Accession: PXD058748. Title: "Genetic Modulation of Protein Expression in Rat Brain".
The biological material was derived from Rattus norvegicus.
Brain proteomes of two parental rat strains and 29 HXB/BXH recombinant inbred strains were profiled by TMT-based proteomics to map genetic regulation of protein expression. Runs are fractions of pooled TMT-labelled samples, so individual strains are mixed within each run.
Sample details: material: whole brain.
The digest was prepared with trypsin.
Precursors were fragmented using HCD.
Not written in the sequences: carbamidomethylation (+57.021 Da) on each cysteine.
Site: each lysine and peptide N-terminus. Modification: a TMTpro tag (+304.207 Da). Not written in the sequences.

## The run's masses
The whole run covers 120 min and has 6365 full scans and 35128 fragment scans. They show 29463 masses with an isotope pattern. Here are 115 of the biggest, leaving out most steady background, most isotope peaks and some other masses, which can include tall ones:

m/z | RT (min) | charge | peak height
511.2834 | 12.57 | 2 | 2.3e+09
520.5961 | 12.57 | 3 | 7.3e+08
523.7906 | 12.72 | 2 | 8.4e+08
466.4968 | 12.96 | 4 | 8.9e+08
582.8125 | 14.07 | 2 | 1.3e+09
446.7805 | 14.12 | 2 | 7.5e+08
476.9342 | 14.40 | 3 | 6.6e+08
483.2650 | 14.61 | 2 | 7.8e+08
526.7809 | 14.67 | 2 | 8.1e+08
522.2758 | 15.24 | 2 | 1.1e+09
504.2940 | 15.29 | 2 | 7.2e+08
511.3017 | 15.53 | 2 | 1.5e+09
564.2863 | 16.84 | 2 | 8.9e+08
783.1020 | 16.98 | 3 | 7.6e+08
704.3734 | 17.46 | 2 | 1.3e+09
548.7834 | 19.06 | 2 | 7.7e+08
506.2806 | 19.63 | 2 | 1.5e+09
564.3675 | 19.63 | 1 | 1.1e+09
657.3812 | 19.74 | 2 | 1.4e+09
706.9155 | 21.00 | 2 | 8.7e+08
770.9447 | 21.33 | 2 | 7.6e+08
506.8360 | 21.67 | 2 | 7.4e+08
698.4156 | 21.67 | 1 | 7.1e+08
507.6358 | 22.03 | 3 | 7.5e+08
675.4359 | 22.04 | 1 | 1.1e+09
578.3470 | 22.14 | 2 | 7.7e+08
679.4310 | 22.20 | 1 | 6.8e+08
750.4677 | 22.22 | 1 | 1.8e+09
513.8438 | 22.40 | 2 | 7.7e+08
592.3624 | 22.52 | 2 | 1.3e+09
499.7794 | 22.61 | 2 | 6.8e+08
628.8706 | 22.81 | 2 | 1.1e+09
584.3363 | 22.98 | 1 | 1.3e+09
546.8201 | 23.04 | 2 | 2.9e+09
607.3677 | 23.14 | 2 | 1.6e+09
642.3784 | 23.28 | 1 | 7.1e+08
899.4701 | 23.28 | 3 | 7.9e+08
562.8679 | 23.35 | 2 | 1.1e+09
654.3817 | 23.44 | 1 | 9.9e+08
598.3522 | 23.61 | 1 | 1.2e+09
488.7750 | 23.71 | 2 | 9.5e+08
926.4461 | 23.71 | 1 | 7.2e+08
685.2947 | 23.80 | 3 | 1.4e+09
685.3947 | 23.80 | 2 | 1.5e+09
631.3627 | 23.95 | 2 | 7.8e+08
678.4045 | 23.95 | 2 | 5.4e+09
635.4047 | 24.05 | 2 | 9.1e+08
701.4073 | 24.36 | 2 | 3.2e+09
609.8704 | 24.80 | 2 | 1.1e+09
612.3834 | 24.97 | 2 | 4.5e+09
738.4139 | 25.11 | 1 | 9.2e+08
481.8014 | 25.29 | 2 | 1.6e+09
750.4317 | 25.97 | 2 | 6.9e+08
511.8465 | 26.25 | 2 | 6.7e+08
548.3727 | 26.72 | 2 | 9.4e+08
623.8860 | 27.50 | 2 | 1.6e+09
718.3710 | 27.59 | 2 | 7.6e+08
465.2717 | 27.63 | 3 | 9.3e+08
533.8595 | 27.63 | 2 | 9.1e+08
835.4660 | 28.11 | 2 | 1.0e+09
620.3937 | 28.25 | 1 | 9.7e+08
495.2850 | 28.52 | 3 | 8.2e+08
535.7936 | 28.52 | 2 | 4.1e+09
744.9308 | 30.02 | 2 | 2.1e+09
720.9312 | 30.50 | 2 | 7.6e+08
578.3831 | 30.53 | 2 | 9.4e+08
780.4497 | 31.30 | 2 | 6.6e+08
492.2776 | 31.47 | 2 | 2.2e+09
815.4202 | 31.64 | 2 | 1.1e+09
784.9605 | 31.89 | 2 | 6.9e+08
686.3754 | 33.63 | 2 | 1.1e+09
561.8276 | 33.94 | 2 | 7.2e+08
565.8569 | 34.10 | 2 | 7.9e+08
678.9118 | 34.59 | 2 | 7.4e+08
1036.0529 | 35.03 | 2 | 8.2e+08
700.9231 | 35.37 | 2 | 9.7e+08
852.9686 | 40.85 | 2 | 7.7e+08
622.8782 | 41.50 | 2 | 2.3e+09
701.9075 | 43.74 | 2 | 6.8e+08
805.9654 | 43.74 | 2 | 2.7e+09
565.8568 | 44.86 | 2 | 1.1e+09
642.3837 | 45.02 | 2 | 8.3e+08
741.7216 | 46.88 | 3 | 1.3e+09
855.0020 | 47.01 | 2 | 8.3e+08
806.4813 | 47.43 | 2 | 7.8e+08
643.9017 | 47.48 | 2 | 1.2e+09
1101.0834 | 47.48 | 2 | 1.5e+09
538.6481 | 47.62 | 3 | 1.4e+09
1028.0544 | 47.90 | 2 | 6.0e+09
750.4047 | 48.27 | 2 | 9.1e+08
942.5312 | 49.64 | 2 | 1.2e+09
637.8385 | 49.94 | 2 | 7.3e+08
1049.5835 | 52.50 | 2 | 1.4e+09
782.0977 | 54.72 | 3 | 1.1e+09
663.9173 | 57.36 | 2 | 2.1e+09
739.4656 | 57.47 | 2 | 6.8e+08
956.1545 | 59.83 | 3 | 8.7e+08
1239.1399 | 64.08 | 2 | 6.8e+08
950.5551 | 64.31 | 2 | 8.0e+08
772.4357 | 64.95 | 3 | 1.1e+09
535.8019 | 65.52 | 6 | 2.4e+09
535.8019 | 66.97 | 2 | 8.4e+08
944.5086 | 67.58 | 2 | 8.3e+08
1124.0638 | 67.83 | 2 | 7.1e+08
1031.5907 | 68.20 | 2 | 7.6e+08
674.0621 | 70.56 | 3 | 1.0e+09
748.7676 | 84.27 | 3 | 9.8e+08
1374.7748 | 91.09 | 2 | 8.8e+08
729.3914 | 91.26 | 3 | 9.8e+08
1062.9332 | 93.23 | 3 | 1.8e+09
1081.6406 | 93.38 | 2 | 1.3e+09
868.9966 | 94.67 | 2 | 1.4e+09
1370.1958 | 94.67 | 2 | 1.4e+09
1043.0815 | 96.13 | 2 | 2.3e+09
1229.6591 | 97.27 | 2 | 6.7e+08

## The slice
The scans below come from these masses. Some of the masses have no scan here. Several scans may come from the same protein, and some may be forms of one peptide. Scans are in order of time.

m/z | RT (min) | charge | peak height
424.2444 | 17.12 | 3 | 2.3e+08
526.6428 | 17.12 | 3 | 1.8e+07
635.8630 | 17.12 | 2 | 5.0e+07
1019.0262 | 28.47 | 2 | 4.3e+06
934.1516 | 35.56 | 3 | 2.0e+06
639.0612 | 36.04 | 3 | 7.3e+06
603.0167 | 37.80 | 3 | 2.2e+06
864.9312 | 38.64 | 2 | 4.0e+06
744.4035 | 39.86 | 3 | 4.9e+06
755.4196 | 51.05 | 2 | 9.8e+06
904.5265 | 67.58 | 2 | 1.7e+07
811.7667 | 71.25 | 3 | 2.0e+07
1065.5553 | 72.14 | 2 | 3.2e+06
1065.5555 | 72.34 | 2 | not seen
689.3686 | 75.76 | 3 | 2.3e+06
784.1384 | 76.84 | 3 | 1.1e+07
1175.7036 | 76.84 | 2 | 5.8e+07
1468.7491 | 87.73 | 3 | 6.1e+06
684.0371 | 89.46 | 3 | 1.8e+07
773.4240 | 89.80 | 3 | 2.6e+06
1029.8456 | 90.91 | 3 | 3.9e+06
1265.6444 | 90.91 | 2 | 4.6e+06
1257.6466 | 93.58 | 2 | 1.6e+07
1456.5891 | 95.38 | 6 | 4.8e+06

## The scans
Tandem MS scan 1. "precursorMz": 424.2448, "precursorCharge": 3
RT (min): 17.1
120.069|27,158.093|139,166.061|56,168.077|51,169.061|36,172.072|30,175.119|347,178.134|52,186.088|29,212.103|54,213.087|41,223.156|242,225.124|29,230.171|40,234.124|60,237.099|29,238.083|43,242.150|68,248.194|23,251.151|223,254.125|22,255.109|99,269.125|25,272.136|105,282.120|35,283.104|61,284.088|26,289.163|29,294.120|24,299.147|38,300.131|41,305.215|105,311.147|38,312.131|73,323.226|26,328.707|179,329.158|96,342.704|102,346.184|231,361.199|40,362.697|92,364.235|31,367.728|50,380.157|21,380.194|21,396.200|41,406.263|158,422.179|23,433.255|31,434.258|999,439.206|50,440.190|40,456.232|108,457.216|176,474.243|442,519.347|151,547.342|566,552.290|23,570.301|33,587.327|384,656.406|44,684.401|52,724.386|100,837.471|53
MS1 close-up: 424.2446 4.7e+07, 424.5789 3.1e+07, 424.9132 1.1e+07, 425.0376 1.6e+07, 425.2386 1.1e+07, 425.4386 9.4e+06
Peak identities: 175.119 = y1 +R; 289.163 = y2 +N; 346.184 = y3 +G; 474.243 = y4 +Q; 587.327 = y5 +I; 724.386 = y6 +H; 362.697 = y6^2; 837.471 = y7 +L; 434.258 = b1 +E; 547.342 = b2 +L; 684.401 = b3 +H; 342.704 = b3^2; 158.093 = y1-17; 272.136 = y2-17; 329.158 = y3-17; 456.232 = y4-18; 457.216 = y4-17; 570.301 = y5-17; 406.263 = a1; 519.347 = a2; 656.406 = a3; 172.072 = GN internal; 186.088 = QG internal; 223.156 = LH-28 internal; 242.150 = IQ internal; 251.151 = LH internal; 300.131 = QGN internal; 364.235 = LHI internal; 305.215 = cleaved tag
Candidate: ELHIQGNR [99%]

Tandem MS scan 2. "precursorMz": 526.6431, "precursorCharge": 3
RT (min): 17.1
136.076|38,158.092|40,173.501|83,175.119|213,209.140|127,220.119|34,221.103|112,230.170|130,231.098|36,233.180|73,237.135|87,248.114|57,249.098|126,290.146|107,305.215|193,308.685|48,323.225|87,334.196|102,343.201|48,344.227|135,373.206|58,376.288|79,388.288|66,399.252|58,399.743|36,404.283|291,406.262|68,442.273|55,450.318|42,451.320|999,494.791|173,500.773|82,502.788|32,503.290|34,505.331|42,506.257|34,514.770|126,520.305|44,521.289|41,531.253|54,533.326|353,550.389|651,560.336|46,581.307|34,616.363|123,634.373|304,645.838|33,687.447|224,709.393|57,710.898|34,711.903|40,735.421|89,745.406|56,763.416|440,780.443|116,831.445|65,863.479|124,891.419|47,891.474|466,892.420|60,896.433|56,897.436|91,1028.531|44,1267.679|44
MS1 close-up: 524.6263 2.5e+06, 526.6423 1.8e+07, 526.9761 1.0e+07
Peak identities: 451.320 = y1 +K; 550.389 = y2 +V; 687.447 = y3 +H; 344.227 = y3^2; 404.283 = b1 +V; 533.326 = b2 +E; 634.373 = b3 +T; 763.416 = b4 +E; 891.474 = b5 +Q; 1028.531 = b6 +H; 514.770 = b6^2; 399.743 = y4-17^2; 616.363 = b3-18; 745.406 = b4-18; 506.257 = b6-17^2; 376.288 = a1; 505.331 = a2; 735.421 = a4; 863.479 = a5; 209.140 = HV-28 internal; 231.098 = ET internal; 237.135 = HV internal; 305.215 = cleaved tag
Candidate: VETEQHVK [99%]

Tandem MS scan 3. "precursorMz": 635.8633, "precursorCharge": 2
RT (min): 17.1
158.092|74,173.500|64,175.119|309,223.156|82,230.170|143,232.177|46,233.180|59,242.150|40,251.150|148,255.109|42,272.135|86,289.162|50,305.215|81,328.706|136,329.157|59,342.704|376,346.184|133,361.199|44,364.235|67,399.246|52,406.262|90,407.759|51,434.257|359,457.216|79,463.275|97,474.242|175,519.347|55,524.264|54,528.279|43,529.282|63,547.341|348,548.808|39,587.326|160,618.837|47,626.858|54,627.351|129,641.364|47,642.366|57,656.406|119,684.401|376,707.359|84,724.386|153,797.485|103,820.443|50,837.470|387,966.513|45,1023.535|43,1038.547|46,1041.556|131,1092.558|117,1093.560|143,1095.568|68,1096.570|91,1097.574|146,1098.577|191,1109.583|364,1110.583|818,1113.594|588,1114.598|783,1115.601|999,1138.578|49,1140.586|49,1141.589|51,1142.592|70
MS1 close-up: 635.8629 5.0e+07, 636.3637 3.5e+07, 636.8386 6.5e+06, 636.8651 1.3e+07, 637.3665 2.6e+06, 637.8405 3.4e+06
Same neutral mass as scan 1, at another charge and at about the same time. The peaks in common include scan 1's b3, y1, y2, y3, y4, y5, y6 and y7.
Peak identities: 175.119 = y1 +R; 289.162 = y2 +N; 346.184 = y3 +G; 474.242 = y4 +Q; 587.326 = y5 +I; 724.386 = y6 +H; 837.470 = y7 +L; 434.257 = b1 +E; 547.341 = b2 +L; 684.401 = b3 +H; 797.485 = b4 +I; 399.246 = b4^2; 463.275 = b5^2 +Q; 548.808 = b7^2 +GN; 158.092 = y1-17; 272.135 = y2-17; 329.157 = y3-17; 457.216 = y4-17; 707.359 = y6-17; 820.443 = y7-17; 406.262 = a1; 519.347 = a2; 656.406 = a3; 626.858 = precursor-18^2; 627.351 = precursor-17^2; 364.235 = LHI internal; 305.215 = cleaved tag
Candidate: ELHIQGNR [99%]

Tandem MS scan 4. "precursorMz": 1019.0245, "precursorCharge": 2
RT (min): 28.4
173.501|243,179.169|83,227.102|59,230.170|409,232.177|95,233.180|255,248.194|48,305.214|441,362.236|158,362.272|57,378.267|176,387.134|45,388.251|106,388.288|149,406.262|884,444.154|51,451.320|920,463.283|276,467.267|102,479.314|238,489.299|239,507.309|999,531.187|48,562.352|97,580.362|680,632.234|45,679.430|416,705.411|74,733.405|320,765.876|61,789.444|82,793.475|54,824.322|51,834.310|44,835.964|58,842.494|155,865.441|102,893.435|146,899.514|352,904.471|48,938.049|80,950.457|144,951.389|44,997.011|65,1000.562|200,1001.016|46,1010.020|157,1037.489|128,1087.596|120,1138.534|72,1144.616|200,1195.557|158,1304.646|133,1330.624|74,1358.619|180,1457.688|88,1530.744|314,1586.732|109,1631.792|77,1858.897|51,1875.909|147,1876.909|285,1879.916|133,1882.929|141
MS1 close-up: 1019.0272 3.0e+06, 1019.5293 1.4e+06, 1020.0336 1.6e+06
Peak identities: 451.320 = y1 +K; 580.362 = y2 +E; 679.430 = y3 +V; 842.494 = y4 +Y; 899.514 = y5 +G; 1000.562 = y6 +T; 1087.596 = y7 +S; 1144.616 = y8 +G; 1304.646 = y9 +C; 1530.744 = y11 +PE; 765.876 = y11^2; 1631.792 = y12 +T; 406.262 = b1 +T; 507.309 = b2 +T; 733.405 = b4 +PE; 893.435 = b5 +C; 950.457 = b6 +G; 1037.489 = b7 +S; 1138.534 = b8 +T; 1195.557 = b9 +G; 1358.619 = b10 +Y; 1457.688 = b11 +V; 1586.732 = b12 +E; 562.352 = y2-18; 489.299 = b2-18; 378.267 = a1; 479.314 = a2; 705.411 = a4; 865.441 = a5; 1330.624 = a10; 1010.020 = precursor-18^2; 227.102 = PE internal; 387.134 = PEC internal; 444.154 = PECG internal; 531.187 = PECGS internal; 632.234 = PECGST internal; 305.214 = cleaved tag
Candidate: TTPECGSTGYVEK [99%]

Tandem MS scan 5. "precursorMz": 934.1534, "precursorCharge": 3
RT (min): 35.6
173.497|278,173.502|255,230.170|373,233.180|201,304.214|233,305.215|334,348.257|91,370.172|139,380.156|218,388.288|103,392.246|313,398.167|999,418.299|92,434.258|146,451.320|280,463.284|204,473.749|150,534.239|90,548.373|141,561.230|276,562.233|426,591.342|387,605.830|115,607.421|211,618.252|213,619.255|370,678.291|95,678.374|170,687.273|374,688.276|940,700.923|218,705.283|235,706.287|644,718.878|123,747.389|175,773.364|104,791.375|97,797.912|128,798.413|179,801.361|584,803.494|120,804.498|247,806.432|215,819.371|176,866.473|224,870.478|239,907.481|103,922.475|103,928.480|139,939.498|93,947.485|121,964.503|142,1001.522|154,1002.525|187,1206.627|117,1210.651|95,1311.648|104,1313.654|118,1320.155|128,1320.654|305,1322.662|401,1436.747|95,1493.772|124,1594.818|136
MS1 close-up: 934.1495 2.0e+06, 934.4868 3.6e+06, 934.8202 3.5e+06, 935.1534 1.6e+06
Peak identities: 451.320 = y1 +K; 607.421 = y2 +R; 304.214 = y2^2; 939.498 = y5 +CGD; 1210.651 = y8 +SAL; 605.830 = y8^2; 1436.747 = y10 +PE; 718.878 = y10^2; 1493.772 = y11 +G; 747.389 = y11^2; 1594.818 = y12 +T; 797.912 = y12^2; 947.485 = y15^2 +GLE; 392.246 = b1 +S; 463.284 = b2 +A; 591.342 = b3 +Q; 678.374 = b4 +S; 806.432 = b5 +Q; 907.481 = b6 +T; 964.503 = b7 +G; 1206.627 = b9 +LE; 922.475 = y5-17; 1322.662 = y9-17; 928.480 = precursor-17^3; 305.215 = cleaved tag; 798.413 = y12^2 isotope
Candidate: SAQSQTGLETGPESALCGDRK [99%]

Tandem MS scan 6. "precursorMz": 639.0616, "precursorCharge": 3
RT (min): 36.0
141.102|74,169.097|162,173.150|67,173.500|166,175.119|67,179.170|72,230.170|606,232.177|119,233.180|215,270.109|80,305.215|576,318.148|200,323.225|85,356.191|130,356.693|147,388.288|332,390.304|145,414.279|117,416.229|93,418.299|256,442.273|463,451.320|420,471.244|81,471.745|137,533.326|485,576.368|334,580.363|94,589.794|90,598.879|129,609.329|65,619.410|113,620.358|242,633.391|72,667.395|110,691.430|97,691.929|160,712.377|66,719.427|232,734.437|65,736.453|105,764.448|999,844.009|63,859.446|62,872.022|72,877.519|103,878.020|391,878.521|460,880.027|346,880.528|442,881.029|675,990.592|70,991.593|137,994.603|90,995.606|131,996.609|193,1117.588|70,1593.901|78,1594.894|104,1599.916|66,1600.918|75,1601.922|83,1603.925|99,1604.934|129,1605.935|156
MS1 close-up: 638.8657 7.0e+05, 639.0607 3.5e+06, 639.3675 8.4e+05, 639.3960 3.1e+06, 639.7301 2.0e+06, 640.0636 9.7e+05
Peak identities: 451.320 = y1 +K; 580.363 = y2 +E; 667.395 = y3 +S; 764.448 = y4 +P; 598.879 = y5^2 +K; 691.929 = y7^2 +SV; 418.299 = b1 +L; 533.326 = b2 +D; 620.358 = b3 +S; 719.427 = b4 +V; 576.368 = b5^2 +K; 390.304 = a1; 691.430 = a4; 633.391 = precursor-17^3; 619.410 = SVK internal; 734.437 = DSVK internal; 305.215 = cleaved tag
Candidate: LDSVKPSEK [99%]

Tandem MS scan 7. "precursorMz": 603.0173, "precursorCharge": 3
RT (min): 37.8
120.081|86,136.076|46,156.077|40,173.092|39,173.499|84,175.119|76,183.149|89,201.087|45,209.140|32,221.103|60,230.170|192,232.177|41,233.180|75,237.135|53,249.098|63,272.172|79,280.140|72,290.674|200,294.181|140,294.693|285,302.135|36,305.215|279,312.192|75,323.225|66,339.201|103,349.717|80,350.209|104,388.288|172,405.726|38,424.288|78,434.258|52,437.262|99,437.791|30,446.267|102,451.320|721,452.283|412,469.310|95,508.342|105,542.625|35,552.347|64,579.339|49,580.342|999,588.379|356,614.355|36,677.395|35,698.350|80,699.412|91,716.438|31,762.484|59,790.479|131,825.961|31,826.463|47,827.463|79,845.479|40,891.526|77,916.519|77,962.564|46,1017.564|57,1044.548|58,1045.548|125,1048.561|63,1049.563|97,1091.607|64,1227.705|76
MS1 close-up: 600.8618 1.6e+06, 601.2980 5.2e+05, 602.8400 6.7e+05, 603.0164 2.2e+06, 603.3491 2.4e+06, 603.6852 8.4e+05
Peak identities: 451.320 = y1 +K; 588.379 = y2 +H; 294.693 = y2^2; 716.438 = y3 +Q; 845.479 = y4 +E; 916.519 = y5 +A; 1017.564 = y6 +T; 1227.705 = y8 +PL; 614.355 = y8^2; 452.283 = b1 +F; 580.342 = b2 +Q; 677.395 = b3 +P; 790.479 = b4 +L; 891.526 = b5 +T; 962.564 = b6 +A; 1091.607 = b7 +E; 699.412 = y3-17; 350.209 = y3-17^2; 827.463 = y4-18; 424.288 = a1; 552.347 = a2; 762.484 = a4; 173.092 = TA internal; 201.087 = AE internal; 294.181 = PLT-18 internal; 302.135 = TAE internal; 312.192 = PLT internal; 339.201 = QPL internal; 120.081 = imm. F; 305.215 = cleaved tag
Candidate: FQPLTAEQHK [99%]

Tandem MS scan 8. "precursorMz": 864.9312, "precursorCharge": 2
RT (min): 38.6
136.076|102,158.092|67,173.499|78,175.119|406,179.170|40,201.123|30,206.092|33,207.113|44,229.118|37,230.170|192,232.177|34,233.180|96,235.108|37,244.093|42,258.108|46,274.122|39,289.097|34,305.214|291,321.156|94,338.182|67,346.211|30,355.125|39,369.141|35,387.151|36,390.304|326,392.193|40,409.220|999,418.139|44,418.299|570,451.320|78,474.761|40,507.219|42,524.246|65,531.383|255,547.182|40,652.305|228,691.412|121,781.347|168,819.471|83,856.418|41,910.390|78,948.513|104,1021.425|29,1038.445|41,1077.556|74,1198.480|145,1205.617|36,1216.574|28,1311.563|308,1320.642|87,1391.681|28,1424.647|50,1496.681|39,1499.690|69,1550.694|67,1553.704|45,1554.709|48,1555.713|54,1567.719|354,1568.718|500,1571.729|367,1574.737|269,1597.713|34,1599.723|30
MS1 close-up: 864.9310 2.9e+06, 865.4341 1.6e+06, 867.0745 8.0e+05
Peak identities: 175.119 = y1 +R; 338.182 = y2 +Y; 409.220 = y3 +A; 524.246 = y4 +D; 652.305 = y5 +Q; 781.347 = y6 +E; 910.390 = y7 +E; 1038.445 = y8 +Q; 1198.480 = y9 +C; 1311.563 = y10 +L; 418.299 = b1 +I; 531.383 = b2 +L; 691.412 = b3 +C; 819.471 = b4 +Q; 948.513 = b5 +E; 1077.556 = b6 +E; 1205.617 = b7 +Q; 1320.642 = b8 +D; 1391.681 = b9 +A; 158.092 = y1-17; 321.156 = y2-17; 392.193 = y3-17; 507.219 = y4-17; 1021.425 = y8-17; 390.304 = a1; 856.418 = precursor-17^2; 207.113 = AY-28 internal; 235.108 = AY internal; 244.093 = QD internal; 258.108 = QE internal; 274.122 = LC internal; 289.097 = CQ internal; 369.141 = QEE-18 internal; 387.151 = QEE internal; 418.139 = CQE internal; 547.182 = CQEE internal; 136.076 = imm. Y; 305.214 = cleaved tag
Candidate: ILCQEEQDAYR [99%]

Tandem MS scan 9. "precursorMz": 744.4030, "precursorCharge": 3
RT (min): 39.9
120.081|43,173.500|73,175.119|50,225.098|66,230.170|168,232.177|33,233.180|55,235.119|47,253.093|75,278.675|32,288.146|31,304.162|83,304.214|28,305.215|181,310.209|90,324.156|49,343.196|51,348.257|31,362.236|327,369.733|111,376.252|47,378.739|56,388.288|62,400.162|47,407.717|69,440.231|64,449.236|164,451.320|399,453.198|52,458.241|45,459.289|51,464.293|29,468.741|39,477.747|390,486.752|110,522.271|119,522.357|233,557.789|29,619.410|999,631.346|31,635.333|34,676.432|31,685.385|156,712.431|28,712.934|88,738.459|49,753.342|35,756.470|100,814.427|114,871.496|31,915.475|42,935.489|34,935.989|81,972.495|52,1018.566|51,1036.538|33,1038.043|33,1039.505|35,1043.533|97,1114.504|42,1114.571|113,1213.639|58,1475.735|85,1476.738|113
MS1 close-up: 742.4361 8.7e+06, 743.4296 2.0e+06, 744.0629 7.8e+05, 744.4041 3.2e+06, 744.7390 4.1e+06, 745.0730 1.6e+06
Peak identities: 451.320 = y1 +K; 522.357 = y2 +A; 619.410 = y3 +P; 310.209 = y3^2; 756.470 = y4 +H; 378.739 = y4^2; 871.496 = y5 +D; 1018.566 = y6 +F; 935.489 = y15^2; 362.236 = b1 +G; 459.289 = b2 +P; 685.385 = b4 +PE; 814.427 = b5 +E; 915.475 = b6 +T; 972.495 = b7 +G; 1043.533 = b8 +A; 1114.571 = b9 +A; 1213.639 = b10 +V; 1475.735 = b12 +FD; 738.459 = y4-18; 225.098 = DH-28 internal; 235.119 = HP internal; 253.093 = DH internal; 324.156 = PPE internal; 400.162 = FDH internal; 453.198 = PPEE internal; 120.081 = imm. F; 305.215 = cleaved tag; 1476.738 = b12 isotope
Candidate: GPPEETGAAVFDHPAK [99%]

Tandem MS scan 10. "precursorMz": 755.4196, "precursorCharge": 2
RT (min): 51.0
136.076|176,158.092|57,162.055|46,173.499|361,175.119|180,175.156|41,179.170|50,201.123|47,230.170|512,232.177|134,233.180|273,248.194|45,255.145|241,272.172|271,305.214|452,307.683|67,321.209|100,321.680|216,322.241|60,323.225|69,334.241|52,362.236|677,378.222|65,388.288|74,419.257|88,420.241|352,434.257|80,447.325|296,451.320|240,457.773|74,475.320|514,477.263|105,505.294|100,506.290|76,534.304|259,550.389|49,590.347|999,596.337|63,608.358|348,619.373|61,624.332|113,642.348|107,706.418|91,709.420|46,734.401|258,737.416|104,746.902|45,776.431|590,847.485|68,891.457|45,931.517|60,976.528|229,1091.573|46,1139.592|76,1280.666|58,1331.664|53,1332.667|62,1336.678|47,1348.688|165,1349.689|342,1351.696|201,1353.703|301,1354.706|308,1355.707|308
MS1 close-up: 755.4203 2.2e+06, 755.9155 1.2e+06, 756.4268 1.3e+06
Peak identities: 175.119 = y1 +R; 272.172 = y2 +P; 534.304 = y4 +YV; 776.431 = y6 +LE; 891.457 = y7 +D; 1091.573 = y9 +SI; 419.257 = b1 +N; 506.290 = b2 +S; 619.373 = b3 +I; 734.401 = b4 +D; 847.485 = b5 +L; 976.528 = b6 +E; 1139.592 = b7 +Y; 158.092 = y1-17; 255.145 = y2-17; 746.902 = precursor-17^2; 136.076 = imm. Y; 305.214 = cleaved tag
Candidate: NSIDLEYVPR [90%]

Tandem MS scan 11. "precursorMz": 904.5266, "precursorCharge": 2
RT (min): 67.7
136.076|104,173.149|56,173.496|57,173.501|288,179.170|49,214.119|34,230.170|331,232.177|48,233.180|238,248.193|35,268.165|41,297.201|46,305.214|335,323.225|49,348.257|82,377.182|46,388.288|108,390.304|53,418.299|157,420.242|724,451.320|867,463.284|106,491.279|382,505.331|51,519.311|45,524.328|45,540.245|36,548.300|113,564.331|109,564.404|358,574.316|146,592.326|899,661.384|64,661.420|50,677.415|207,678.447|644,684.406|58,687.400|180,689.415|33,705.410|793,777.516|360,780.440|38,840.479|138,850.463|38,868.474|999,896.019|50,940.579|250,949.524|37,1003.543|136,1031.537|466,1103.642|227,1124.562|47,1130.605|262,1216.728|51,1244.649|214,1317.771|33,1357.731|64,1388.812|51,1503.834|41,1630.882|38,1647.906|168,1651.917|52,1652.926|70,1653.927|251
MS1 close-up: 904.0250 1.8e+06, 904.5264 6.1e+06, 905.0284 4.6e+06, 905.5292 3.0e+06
Peak identities: 451.320 = y1 +K; 564.404 = y2 +L; 678.447 = y3 +N; 777.516 = y4 +V; 940.579 = y5 +Y; 1103.642 = y6 +Y; 1216.728 = y7 +I; 1317.771 = y8 +T; 1388.812 = y9 +A; 420.242 = b1 +D; 491.279 = b2 +A; 592.326 = b3 +T; 705.410 = b4 +I; 868.474 = b5 +Y; 1031.537 = b6 +Y; 1130.605 = b7 +V; 1244.649 = b8 +N; 1357.731 = b9 +L; 661.420 = y3-17; 574.316 = b3-18; 687.400 = b4-18; 850.463 = b5-18; 463.284 = a2; 564.331 = a3; 677.415 = a4; 840.479 = a5; 1003.543 = a6; 896.019 = precursor-17^2; 214.119 = VN internal; 377.182 = YVN internal; 540.245 = YYVN internal; 136.076 = imm. Y; 305.214 = cleaved tag
Candidate: DATIYYVNLK [99%]

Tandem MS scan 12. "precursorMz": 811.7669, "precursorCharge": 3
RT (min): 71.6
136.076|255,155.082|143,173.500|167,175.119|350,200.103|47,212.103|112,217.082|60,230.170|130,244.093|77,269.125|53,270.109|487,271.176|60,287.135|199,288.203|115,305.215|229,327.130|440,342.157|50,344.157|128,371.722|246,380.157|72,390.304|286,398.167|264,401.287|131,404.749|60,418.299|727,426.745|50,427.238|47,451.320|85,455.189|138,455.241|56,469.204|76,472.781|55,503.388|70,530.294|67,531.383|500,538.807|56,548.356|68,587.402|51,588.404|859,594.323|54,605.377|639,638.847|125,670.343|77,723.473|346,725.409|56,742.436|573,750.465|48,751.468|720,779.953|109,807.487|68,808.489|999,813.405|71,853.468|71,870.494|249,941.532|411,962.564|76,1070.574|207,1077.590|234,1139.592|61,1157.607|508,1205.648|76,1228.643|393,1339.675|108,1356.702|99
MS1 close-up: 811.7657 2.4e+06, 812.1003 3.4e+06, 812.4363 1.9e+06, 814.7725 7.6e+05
Peak identities: 175.119 = y1 +R; 288.203 = y2 +L; 401.287 = y3 +L; 548.356 = y4 +F; 605.377 = y5 +G; 742.436 = y6 +H; 371.722 = y6^2; 870.494 = y7 +Q; 941.532 = y8 +A; 1070.574 = y9 +E; 1157.607 = y10 +S; 1228.643 = y11 +A; 1356.702 = y12 +Q; 813.405 = y15^2 +PGD; 418.299 = b1 +L; 531.383 = b2 +L; 588.404 = b3 +G; 751.468 = b4 +Y; 808.489 = b5 +G; 962.564 = b7 +PG; 1077.590 = b8 +D; 1205.648 = b9 +Q; 271.176 = y2-17; 725.409 = y6-17; 853.468 = y7-17; 427.238 = y7-17^2; 1139.592 = y10-18; 1339.675 = y12-17; 670.343 = y12-17^2; 390.304 = a1; 503.388 = a2; 723.473 = a4; 155.082 = GP internal; 200.103 = QA internal; 212.103 = GPG internal; 217.082 = SE internal; 244.093 = DQ internal; 269.125 = QAS-18 internal; 270.109 = PGD internal; 287.135 = QAS internal; 327.130 = GPGD internal; 342.157 = HGF internal; 398.167 = PGDQ internal; 455.241 = HGFL internal; 469.204 = PGDQA internal; 136.076 = imm. Y; 305.215 = cleaved tag
Candidate: LLGYGPGDQASEAQHGFLLR [99%]

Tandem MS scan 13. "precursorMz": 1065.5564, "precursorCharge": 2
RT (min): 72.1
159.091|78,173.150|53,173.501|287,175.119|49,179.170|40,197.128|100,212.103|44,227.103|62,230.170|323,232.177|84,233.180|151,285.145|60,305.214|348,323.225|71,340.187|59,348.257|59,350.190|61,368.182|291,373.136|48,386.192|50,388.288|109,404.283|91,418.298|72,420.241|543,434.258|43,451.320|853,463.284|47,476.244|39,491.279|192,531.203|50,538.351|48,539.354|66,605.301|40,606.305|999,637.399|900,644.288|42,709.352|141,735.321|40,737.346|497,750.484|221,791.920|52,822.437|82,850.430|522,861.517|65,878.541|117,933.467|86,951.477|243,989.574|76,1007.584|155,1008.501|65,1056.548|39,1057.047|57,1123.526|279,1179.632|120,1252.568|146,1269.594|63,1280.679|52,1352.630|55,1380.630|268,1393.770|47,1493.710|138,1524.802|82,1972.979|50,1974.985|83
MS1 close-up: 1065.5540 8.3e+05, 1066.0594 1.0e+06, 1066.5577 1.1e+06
Peak identities: 451.320 = y1 +K; 637.399 = y2 +W; 750.484 = y3 +I; 878.541 = y4 +Q; 1007.584 = y5 +E; 1179.632 = y7 +GD; 1280.679 = y8 +T; 1393.770 = y9 +L; 1524.802 = y10 +M; 420.241 = b1 +D; 491.279 = b2 +A; 606.305 = b3 +D; 737.346 = b4 +M; 850.430 = b5 +L; 951.477 = b6 +T; 1008.501 = b7 +G; 1123.526 = b8 +D; 1252.568 = b9 +E; 1380.630 = b10 +Q; 1493.710 = b11 +I; 861.517 = y4-17; 989.574 = y5-18; 933.467 = b6-18; 463.284 = a2; 709.352 = a4; 822.437 = a5; 1352.630 = a10; 1056.548 = precursor-18^2; 1057.047 = precursor-17^2; 373.136 = DEQ internal; 159.091 = imm. W; 305.214 = cleaved tag
Candidate: DADMLTGDEQIWK [99%]

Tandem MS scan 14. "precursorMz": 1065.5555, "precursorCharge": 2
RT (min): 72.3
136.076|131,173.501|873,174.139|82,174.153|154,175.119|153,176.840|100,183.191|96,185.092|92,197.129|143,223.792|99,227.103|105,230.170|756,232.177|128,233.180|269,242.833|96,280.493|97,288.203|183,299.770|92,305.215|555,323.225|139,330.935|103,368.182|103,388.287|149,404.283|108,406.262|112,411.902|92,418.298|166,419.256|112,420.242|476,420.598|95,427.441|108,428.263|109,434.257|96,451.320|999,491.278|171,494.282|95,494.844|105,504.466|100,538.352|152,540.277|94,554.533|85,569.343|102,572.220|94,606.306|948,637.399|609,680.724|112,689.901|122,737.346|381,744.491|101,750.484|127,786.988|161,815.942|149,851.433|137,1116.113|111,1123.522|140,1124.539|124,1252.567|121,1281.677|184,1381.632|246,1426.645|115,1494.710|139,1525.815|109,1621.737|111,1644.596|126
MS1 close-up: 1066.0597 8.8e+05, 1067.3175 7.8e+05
Same precursor as scan 13 and at about the same time. Recurring here: that scan's b2, b3, b4, b8, b9, y1, y2 and y3.
Peak identities: 451.320 = y1 +K; 637.399 = y2 +W; 750.484 = y3 +I; 420.242 = b1 +D; 491.278 = b2 +A; 606.306 = b3 +D; 737.346 = b4 +M; 1123.522 = b8; 1252.567 = b9 +E; 305.215 = cleaved tag
Candidate: DADMLTGDEQIWK [99%]

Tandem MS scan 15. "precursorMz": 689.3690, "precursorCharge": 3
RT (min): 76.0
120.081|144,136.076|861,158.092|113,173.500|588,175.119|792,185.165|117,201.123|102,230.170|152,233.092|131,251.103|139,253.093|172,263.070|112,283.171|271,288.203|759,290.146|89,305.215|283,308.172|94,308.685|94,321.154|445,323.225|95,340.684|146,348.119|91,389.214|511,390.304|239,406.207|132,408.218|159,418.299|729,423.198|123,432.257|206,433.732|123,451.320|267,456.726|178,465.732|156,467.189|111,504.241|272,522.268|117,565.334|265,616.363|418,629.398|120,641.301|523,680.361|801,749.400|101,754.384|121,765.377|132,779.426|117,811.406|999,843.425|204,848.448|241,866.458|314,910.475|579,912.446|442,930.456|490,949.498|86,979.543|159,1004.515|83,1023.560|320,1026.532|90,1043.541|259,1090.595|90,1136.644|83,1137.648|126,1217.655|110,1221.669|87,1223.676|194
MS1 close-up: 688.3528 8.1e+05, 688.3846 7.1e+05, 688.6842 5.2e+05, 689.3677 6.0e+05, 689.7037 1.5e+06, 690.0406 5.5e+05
Peak identities: 175.119 = y1 +R; 290.146 = y2 +D; 389.214 = y3 +V; 504.241 = y4 +D; 641.301 = y5 +H; 321.154 = y5^2; 754.384 = y6 +I; 811.406 = y7 +G; 406.207 = y7^2; 910.475 = y8 +V; 1023.560 = y9 +L; 1136.644 = y10 +L; 1223.676 = y11 +S; 418.299 = b1 +I; 565.334 = b2 +M[Oxidation]; 680.361 = b3 +D; 843.425 = b4 +Y; 930.456 = b5 +S; 1043.541 = b6 +L; 158.092 = y1-17; 616.363 = b3-64; 779.426 = b4-64; 866.458 = b5-64; 912.446 = b5-18; 979.543 = b6-64; 390.304 = a1; 201.123 = SL internal; 233.092 = YS-18 internal; 251.103 = YS internal; 253.093 = HD internal; 263.070 = M[Oxidation]D internal; 308.172 = GIH internal; 423.198 = GIHD internal; 467.189 = HDVD internal; 136.076 = imm. Y; 305.215 = cleaved tag
Candidate: IM[Oxidation]DYSLLVGIHDVDR [99%]

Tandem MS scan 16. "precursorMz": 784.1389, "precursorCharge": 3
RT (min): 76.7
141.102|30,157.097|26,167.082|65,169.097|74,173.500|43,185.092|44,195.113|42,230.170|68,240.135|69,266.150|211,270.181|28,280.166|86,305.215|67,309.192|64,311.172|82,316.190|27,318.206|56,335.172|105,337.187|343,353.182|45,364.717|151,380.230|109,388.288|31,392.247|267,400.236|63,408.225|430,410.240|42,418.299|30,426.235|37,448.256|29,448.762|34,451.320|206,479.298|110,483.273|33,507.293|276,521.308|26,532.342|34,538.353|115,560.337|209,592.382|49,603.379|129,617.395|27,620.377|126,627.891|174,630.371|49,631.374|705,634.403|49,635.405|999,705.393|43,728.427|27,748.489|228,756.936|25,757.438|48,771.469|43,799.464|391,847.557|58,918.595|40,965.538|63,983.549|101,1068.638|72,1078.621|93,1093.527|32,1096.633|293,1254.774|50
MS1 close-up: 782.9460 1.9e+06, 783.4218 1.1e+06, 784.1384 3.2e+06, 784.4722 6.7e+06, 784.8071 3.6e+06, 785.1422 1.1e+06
Peak identities: 451.320 = y1 +K; 538.353 = y2 +S; 635.405 = y3 +P; 318.206 = y3^2; 748.489 = y4 +L; 847.557 = y5 +V; 918.595 = y6 +A; 1254.774 = y10; 627.891 = y10^2; 392.247 = b1 +S; 560.337 = b3 +PA; 631.374 = b4 +A; 728.427 = b5 +P; 799.464 = b6 +A; 983.549 = b8 +PS; 1096.633 = b9 +L; 617.395 = y3-18; 965.538 = b8-18; 1078.621 = b9-18; 532.342 = a3; 603.379 = a4; 771.469 = a6; 1068.638 = a9; 141.102 = PA-28 internal; 157.097 = PS-28 internal; 167.082 = PS-18 internal; 169.097 = PA internal; 185.092 = PS internal; 195.113 = PP internal; 240.135 = PAA internal; 266.150 = PAP internal; 311.172 = AAPA internal; 337.187 = PAAP internal; 353.182 = PAPS internal; 408.225 = PAAPA internal; 410.240 = PAAAV internal; 507.293 = PPAAAV internal; 305.215 = cleaved tag
Candidate: SPAAPAPSLPPAAAVLPSK [99%]

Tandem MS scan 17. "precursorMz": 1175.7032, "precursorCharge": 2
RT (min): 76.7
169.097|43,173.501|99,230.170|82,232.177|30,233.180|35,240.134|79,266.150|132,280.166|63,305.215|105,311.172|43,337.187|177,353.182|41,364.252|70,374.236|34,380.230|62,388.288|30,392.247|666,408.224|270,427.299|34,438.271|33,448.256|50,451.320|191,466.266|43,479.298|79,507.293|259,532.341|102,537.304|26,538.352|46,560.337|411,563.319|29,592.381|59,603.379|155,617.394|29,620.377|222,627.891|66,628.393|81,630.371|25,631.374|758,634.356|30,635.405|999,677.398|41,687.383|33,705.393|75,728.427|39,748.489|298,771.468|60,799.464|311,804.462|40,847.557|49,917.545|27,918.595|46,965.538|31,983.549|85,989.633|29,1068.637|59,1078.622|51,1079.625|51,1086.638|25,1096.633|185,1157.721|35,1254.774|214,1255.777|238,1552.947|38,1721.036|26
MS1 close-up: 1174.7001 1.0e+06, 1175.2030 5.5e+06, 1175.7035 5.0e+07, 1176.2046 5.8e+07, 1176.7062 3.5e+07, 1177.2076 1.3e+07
The same neutral mass as scan 16, at another charge and at about the same time. Shared peaks include scan 16's y1, y2, y3, y4, y5, y6, y10 and y10^2.
Peak identities: 451.320 = y1 +K; 538.352 = y2 +S; 635.405 = y3 +P; 748.489 = y4 +L; 847.557 = y5 +V; 918.595 = y6 +A; 989.633 = y7 +A; 1157.721 = y9 +PA; 1254.774 = y10 +P; 627.891 = y10^2; 392.247 = b1 +S; 560.337 = b3 +PA; 631.374 = b4 +A; 728.427 = b5 +P; 799.464 = b6 +A; 983.549 = b8 +PS; 1096.633 = b9 +L; 617.394 = y3-18; 965.538 = b8-18; 1078.622 = b9-18; 364.252 = a1; 532.341 = a3; 603.379 = a4; 771.468 = a6; 1068.637 = a9; 169.097 = PA internal; 240.134 = PAA internal; 266.150 = PAP internal; 311.172 = AAPA internal; 337.187 = PAAP internal; 353.182 = PAPS internal; 408.224 = PAAPA internal; 466.266 = PAPSL internal; 507.293 = PPAAAV internal; 563.319 = PAPSLP internal; 305.215 = cleaved tag; 628.393 = y10^2 isotope; 1079.625 = b9-18 isotope; 1255.777 = y10 isotope
Candidate: SPAAPAPSLPPAAAVLPSK [99%]

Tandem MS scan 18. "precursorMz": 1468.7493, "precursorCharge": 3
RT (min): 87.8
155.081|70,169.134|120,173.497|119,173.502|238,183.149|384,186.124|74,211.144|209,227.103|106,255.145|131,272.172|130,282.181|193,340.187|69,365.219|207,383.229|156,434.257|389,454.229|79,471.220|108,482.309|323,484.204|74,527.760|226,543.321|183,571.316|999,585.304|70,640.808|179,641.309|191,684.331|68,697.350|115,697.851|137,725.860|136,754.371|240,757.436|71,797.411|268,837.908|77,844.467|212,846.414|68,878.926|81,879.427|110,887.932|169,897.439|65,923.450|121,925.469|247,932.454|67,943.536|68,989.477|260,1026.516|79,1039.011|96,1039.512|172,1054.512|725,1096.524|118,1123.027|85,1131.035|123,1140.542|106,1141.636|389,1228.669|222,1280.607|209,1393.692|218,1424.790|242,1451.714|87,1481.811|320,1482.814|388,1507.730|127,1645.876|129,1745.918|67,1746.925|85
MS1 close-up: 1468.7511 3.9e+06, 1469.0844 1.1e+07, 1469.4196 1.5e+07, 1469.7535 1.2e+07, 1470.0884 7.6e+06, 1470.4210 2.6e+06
Peak identities: 272.172 = y2 +PR; 482.309 = y4 +PL; 757.436 = y6 +FQ; 844.467 = y7 +S; 943.536 = y8 +V; 1141.636 = y10 +PT; 1228.669 = y11 +S; 1424.790 = y13 +PV; 1481.811 = y14 +G; 1745.918 = y16 +TY; 434.257 = b1 +E; 571.316 = b2 +H; 797.411 = b4 +PE; 925.469 = b5 +Q; 1054.512 = b6 +E; 527.760 = b6^2; 1280.607 = b8 +PE; 640.808 = b8^2; 1393.692 = b9 +L; 697.350 = b9^2; 725.860 = b10^2 +G; 1507.730 = b11 +G; 754.371 = b11^2; 846.414 = b13^2 +PS; 932.454 = b15^2 +TA; 989.477 = b16^2 +N; 1039.011 = b17^2 +V; 1096.524 = b18^2 +D; 255.145 = y2-17; 454.229 = b5-18^2; 837.908 = b13-17^2; 887.932 = b14-18^2; 923.450 = b15-18^2; 1131.035 = b19-18^2; 543.321 = a2; 1026.516 = a6; 155.081 = GP internal; 183.149 = PI-28 internal; 211.144 = PI internal; 227.103 = PE internal; 282.181 = PIA internal; 340.187 = PEL internal; 383.229 = PIAT internal; 471.220 = PSTAN internal; 484.204 = PEQE internal; 641.309 = b8^2 isotope; 697.851 = b9^2 isotope; 1039.512 = b17^2 isotope; 1482.814 = y14 isotope; 1746.925 = y16 isotope
Candidate: EHPEQEPELGGPSTANVDSVPIATYGPVSPTVSFQPLPR [99%]

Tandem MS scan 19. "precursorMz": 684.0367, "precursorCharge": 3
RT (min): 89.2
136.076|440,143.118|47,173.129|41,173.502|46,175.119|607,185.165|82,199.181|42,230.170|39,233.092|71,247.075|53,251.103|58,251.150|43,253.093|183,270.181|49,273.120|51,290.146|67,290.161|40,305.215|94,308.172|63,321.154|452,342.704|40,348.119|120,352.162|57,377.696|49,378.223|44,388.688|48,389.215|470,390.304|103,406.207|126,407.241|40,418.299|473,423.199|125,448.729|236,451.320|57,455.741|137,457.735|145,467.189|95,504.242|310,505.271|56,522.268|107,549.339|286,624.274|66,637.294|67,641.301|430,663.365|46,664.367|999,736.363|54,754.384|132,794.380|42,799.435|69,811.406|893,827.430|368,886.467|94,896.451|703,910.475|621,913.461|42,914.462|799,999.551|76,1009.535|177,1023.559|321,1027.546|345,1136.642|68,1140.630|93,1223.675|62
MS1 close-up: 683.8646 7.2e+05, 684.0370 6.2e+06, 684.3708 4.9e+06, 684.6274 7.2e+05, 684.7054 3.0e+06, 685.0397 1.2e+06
Compared with scan 15, the neutral mass is about 16.00 Da lighter. The peaks in common include scan 15's y5^2, y6, y7, y7^2, y8, y9, y10 and y11. Shifted by that mass: scan 15's b2 to 549.339, b3 to 664.367, b4 to 827.430, b5 to 914.462, b6 to 1027.546.
Peak identities: 175.119 = y1 +R; 290.146 = y2 +D; 389.215 = y3 +V; 504.242 = y4 +D; 641.301 = y5 +H; 321.154 = y5^2; 754.384 = y6 +I; 377.696 = y6^2; 811.406 = y7 +G; 406.207 = y7^2; 910.475 = y8 +V; 455.741 = y8^2; 1023.559 = y9 +L; 1136.642 = y10 +L; 1223.675 = y11 +S; 418.299 = b1 +I; 549.339 = b2 +M; 664.367 = b3 +D; 827.430 = b4 +Y; 914.462 = b5 +S; 1027.546 = b6 +L; 1140.630 = b7 +L; 273.120 = y2-17; 624.274 = y5-17; 794.380 = y7-17; 896.451 = b5-18; 1009.535 = b6-18; 390.304 = a1; 799.435 = a4; 886.467 = a5; 999.551 = a6; 233.092 = YS-18 internal; 247.075 = MD internal; 251.103 = YS internal; 251.150 = IH internal; 253.093 = HD internal; 270.181 = LVG internal; 308.172 = GIH internal; 352.162 = HDV internal; 407.241 = VGIH internal; 423.199 = GIHD internal; 467.189 = HDVD internal; 136.076 = imm. Y; 305.215 = cleaved tag
Candidate: IMDYSLLVGIHDVDR [99%]

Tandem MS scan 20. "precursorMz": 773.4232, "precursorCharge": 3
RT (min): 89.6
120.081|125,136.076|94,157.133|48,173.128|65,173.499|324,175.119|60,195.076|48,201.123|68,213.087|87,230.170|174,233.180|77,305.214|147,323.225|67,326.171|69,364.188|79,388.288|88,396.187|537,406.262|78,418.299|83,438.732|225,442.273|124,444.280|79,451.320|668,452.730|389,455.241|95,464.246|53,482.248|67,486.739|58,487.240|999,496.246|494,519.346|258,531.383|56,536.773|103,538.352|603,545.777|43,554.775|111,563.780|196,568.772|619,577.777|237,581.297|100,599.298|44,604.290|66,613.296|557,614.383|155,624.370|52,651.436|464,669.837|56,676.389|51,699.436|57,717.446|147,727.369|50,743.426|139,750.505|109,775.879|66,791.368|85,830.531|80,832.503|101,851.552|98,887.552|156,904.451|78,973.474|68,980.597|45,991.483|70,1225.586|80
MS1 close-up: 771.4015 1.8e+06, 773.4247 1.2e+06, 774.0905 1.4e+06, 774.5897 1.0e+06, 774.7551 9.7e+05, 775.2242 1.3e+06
Peak identities: 451.320 = y1 +K; 538.352 = y2 +S; 651.436 = y3 +L; 750.505 = y4 +V; 851.552 = y5 +T; 980.597 = y6 +E; 442.273 = b1 +H; 791.368 = b4 +SM[Oxidation]D; 396.187 = b4^2; 904.451 = b5 +L; 452.730 = b5^2; 991.483 = b6 +S; 496.246 = b6^2; 577.777 = b7^2 +Y; 1225.586 = b8 +A; 613.296 = b8^2; 669.837 = b9^2 +L; 727.369 = b4-64; 973.474 = b6-18; 487.240 = b6-18^2; 568.772 = b7-18^2; 604.290 = b8-18^2; 775.879 = b11-18^2; 173.128 = LS-28 internal; 201.123 = LS internal; 364.188 = LSY internal; 136.076 = imm. Y; 305.214 = cleaved tag
Candidate: HSM[Oxidation]DLSYALETVLSK [99%]

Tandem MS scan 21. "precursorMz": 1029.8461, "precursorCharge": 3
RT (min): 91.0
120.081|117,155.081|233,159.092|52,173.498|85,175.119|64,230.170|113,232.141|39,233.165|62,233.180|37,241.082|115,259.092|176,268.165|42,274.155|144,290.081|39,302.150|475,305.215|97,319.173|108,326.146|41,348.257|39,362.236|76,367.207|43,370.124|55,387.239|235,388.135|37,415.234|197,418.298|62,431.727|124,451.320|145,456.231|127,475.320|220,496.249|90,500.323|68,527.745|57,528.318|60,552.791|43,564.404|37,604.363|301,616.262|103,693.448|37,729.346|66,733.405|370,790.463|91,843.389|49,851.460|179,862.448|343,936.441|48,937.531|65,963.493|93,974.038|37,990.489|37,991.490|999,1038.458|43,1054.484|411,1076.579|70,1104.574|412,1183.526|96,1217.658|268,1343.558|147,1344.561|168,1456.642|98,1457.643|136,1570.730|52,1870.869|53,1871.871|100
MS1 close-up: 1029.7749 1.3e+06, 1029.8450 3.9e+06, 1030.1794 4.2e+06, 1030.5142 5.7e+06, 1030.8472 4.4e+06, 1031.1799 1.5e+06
Peak identities: 175.119 = y1 +R; 232.141 = y2 +G; 319.173 = y3 +S; 456.231 = y4 +H; 616.262 = y5 +C; 729.346 = y6 +L; 843.389 = y7 +N; 1054.484 = y9 +PN; 527.745 = y9^2; 1183.526 = y10 +E; 1343.558 = y11 +C; 1456.642 = y12 +L; 1870.869 = y16; 362.236 = b1 +G; 475.320 = b2 +I; 604.363 = b3 +E; 733.405 = b4 +E; 862.448 = b5 +E; 991.490 = b6 +E; 1104.574 = b7 +I; 1217.658 = b8 +L; 963.493 = a6; 1076.579 = a7; 155.081 = PG internal; 241.082 = EE-18 internal; 259.092 = EE internal; 268.165 = LPG internal; 290.081 = CE internal; 302.150 = PGF internal; 326.146 = PNN internal; 370.124 = EEE-18 internal; 388.135 = EEE internal; 415.234 = LPGF internal; 528.318 = PGFIL internal; 120.081 = imm. F; 305.215 = cleaved tag; 1344.561 = y11 isotope; 1457.643 = y12 isotope; 1871.871 = y16 isotope
Candidate: GIEEEEILPGFILCEPNNLCHSGR [99%]

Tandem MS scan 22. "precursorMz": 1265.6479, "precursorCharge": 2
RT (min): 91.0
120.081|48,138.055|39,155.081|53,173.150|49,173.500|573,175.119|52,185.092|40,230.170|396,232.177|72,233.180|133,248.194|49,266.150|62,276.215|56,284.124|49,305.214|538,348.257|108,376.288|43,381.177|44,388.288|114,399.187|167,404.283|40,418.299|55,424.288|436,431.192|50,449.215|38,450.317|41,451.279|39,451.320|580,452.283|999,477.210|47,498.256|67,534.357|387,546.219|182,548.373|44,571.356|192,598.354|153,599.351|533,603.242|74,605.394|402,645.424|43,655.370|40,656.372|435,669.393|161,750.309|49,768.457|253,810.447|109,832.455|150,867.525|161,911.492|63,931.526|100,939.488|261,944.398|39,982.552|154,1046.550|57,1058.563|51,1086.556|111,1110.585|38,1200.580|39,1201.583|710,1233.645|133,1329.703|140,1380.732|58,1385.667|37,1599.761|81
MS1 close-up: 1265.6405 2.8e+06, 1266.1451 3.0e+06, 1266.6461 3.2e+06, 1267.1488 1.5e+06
Peak identities: 451.320 = y1 +K; 598.354 = y2 +M[Oxidation]; 669.393 = y3 +A; 832.455 = y4 +Y; 931.526 = y5 +V; 1046.550 = y6 +D; 1329.703 = y9 +PSV; 452.283 = b1 +F; 599.351 = b2 +F; 656.372 = b3 +G; 810.447 = b5 +PG; 939.488 = b6 +E; 1086.556 = b7 +F; 1201.583 = b8 +D; 1385.667 = b10 +PS; 1599.761 = b12 +VD; 534.357 = y2-64; 605.394 = y3-64; 768.457 = y4-64; 867.525 = y5-64; 982.552 = y6-64; 1380.732 = y10-64; 424.288 = a1; 571.356 = a2; 911.492 = a6; 1058.563 = a7; 1233.645 = precursor-64^2; 155.081 = GP internal; 185.092 = PS internal; 284.124 = PGE internal; 399.187 = DPSV internal; 431.192 = PGEF internal; 498.256 = PSVDV internal; 546.219 = PGEFD internal; 120.081 = imm. F; 305.214 = cleaved tag
Candidate: FFGPGEFDPSVDVYAM[Oxidation]K [99%]

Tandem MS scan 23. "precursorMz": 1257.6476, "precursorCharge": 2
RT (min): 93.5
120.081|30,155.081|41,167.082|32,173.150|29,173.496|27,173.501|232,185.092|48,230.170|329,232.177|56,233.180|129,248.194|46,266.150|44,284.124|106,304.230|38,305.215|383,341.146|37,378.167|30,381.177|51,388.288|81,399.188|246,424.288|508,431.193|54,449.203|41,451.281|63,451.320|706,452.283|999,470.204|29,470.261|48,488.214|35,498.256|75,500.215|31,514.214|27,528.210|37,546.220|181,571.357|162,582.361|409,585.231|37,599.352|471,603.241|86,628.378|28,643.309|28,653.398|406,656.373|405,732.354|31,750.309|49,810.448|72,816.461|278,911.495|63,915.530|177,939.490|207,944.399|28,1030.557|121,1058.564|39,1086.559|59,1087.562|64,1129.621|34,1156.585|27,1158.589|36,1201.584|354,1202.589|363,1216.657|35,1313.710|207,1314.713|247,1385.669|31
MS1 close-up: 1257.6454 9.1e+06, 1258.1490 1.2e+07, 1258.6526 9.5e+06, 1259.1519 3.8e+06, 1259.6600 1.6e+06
Against scan 22, this peptide measures about 16.00 Da lighter. Shared peaks include that scan's b2, b3, b5, b6, b7, b8, b10 and y1. Shifted by that mass: that scan's y2 to 582.361, y3 to 653.398, y4 to 816.461, y5 to 915.530, y6 to 1030.557.
Peak identities: 451.320 = y1 +K; 582.361 = y2 +M; 653.398 = y3 +A; 816.461 = y4 +Y; 915.530 = y5 +V; 1030.557 = y6 +D; 1129.621 = y7 +V; 1216.657 = y8 +S; 1313.710 = y9 +P; 452.283 = b1 +F; 599.352 = b2 +F; 656.373 = b3 +G; 810.448 = b5 +PG; 939.490 = b6 +E; 1086.559 = b7 +F; 1201.584 = b8 +D; 1385.669 = b10 +PS; 424.288 = a1; 571.357 = a2; 628.378 = a3; 911.495 = a6; 1058.564 = a7; 155.081 = GP internal; 167.082 = PS-18 internal; 185.092 = PS internal; 284.124 = PGE internal; 341.146 = GPGE internal; 378.167 = DVY internal; 399.188 = DPSV internal; 431.193 = PGEF internal; 449.203 = DVYA internal; 498.256 = PSVDV internal; 546.220 = PGEFD internal; 120.081 = imm. F; 305.215 = cleaved tag; 1087.562 = b7 isotope; 1202.589 = b8 isotope; 1314.713 = y9 isotope
Candidate: FFGPGEFDPSVDVYAMK [99%]

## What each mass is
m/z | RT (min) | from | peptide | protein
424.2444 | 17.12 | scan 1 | ELHIQGNR | Rsu1
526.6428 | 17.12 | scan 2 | VETEQHVK | Arap1
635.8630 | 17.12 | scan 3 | ELHIQGNR | Rsu1
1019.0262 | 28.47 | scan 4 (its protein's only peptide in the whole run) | TTPECGSTGYVEK | Jtb (rests on one peptide)
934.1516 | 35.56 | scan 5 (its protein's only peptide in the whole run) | SAQSQTGLETGPESALCGDRK | Cnst (rests on one peptide)
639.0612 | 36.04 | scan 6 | LDSVKPSEK | Arap1
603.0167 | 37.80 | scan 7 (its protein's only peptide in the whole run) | FQPLTAEQHK | Tmem59l (rests on one peptide)
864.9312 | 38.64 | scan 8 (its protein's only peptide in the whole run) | ILCQEEQDAYR | Brcc3 (rests on one peptide)
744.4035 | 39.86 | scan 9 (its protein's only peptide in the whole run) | GPPEETGAAVFDHPAK | Ccnt1 (rests on one peptide)
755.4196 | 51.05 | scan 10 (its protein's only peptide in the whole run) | NSIDLEYVPR | Lingo2 (rests on one peptide)
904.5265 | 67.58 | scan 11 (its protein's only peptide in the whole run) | DATIYYVNLK | A1bg (rests on one peptide)
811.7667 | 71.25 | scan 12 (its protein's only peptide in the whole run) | LLGYGPGDQASEAQHGFLLR | Cmpk2 (rests on one peptide)
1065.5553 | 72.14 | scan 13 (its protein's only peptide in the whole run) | DADMLTGDEQIWK | Smyd3 (rests on one peptide)
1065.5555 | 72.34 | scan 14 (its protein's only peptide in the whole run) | DADMLTGDEQIWK | Smyd3 (rests on one peptide)
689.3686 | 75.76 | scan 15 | IM[Oxidation]DYSLLVGIHDVDR | Pip4k2b
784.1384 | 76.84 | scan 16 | SPAAPAPSLPPAAAVLPSK | Rtn4
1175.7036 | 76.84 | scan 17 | SPAAPAPSLPPAAAVLPSK | Rtn4
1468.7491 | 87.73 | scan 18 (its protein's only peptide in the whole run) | EHPEQEPELGGPSTANVDSVPIATYGPVSPTVSFQPLPR | Mavs (rests on one peptide)
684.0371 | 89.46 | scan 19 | IMDYSLLVGIHDVDR | Pip4k2b
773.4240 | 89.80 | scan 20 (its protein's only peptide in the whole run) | HSM[Oxidation]DLSYALETVLSK | Aar2 (rests on one peptide)
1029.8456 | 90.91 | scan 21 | GIEEEEILPGFILCEPNNLCHSGR | Gspt2
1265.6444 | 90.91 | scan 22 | FFGPGEFDPSVDVYAM[Oxidation]K | Pip4k2b
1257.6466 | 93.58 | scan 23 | FFGPGEFDPSVDVYAMK | Pip4k2b
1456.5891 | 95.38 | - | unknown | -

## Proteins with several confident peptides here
- Scans 2 and 6: 2 peptides of Arf-GAP with Rho-GAP domain, ANK repeat and PH domain-containing protein 1 (Arap1, A0A8I6AQA1). These scans cover residues 731-739 and 1189-1196 of its 1454 residues.
- Scans 15, 19, 22 and 23: 2 peptides of Phosphatidylinositol 5-phosphate 4-kinase type-2 beta (Pip4k2b, O88377). These scans cover residues 276-290 and 336-352 of its 416 residues.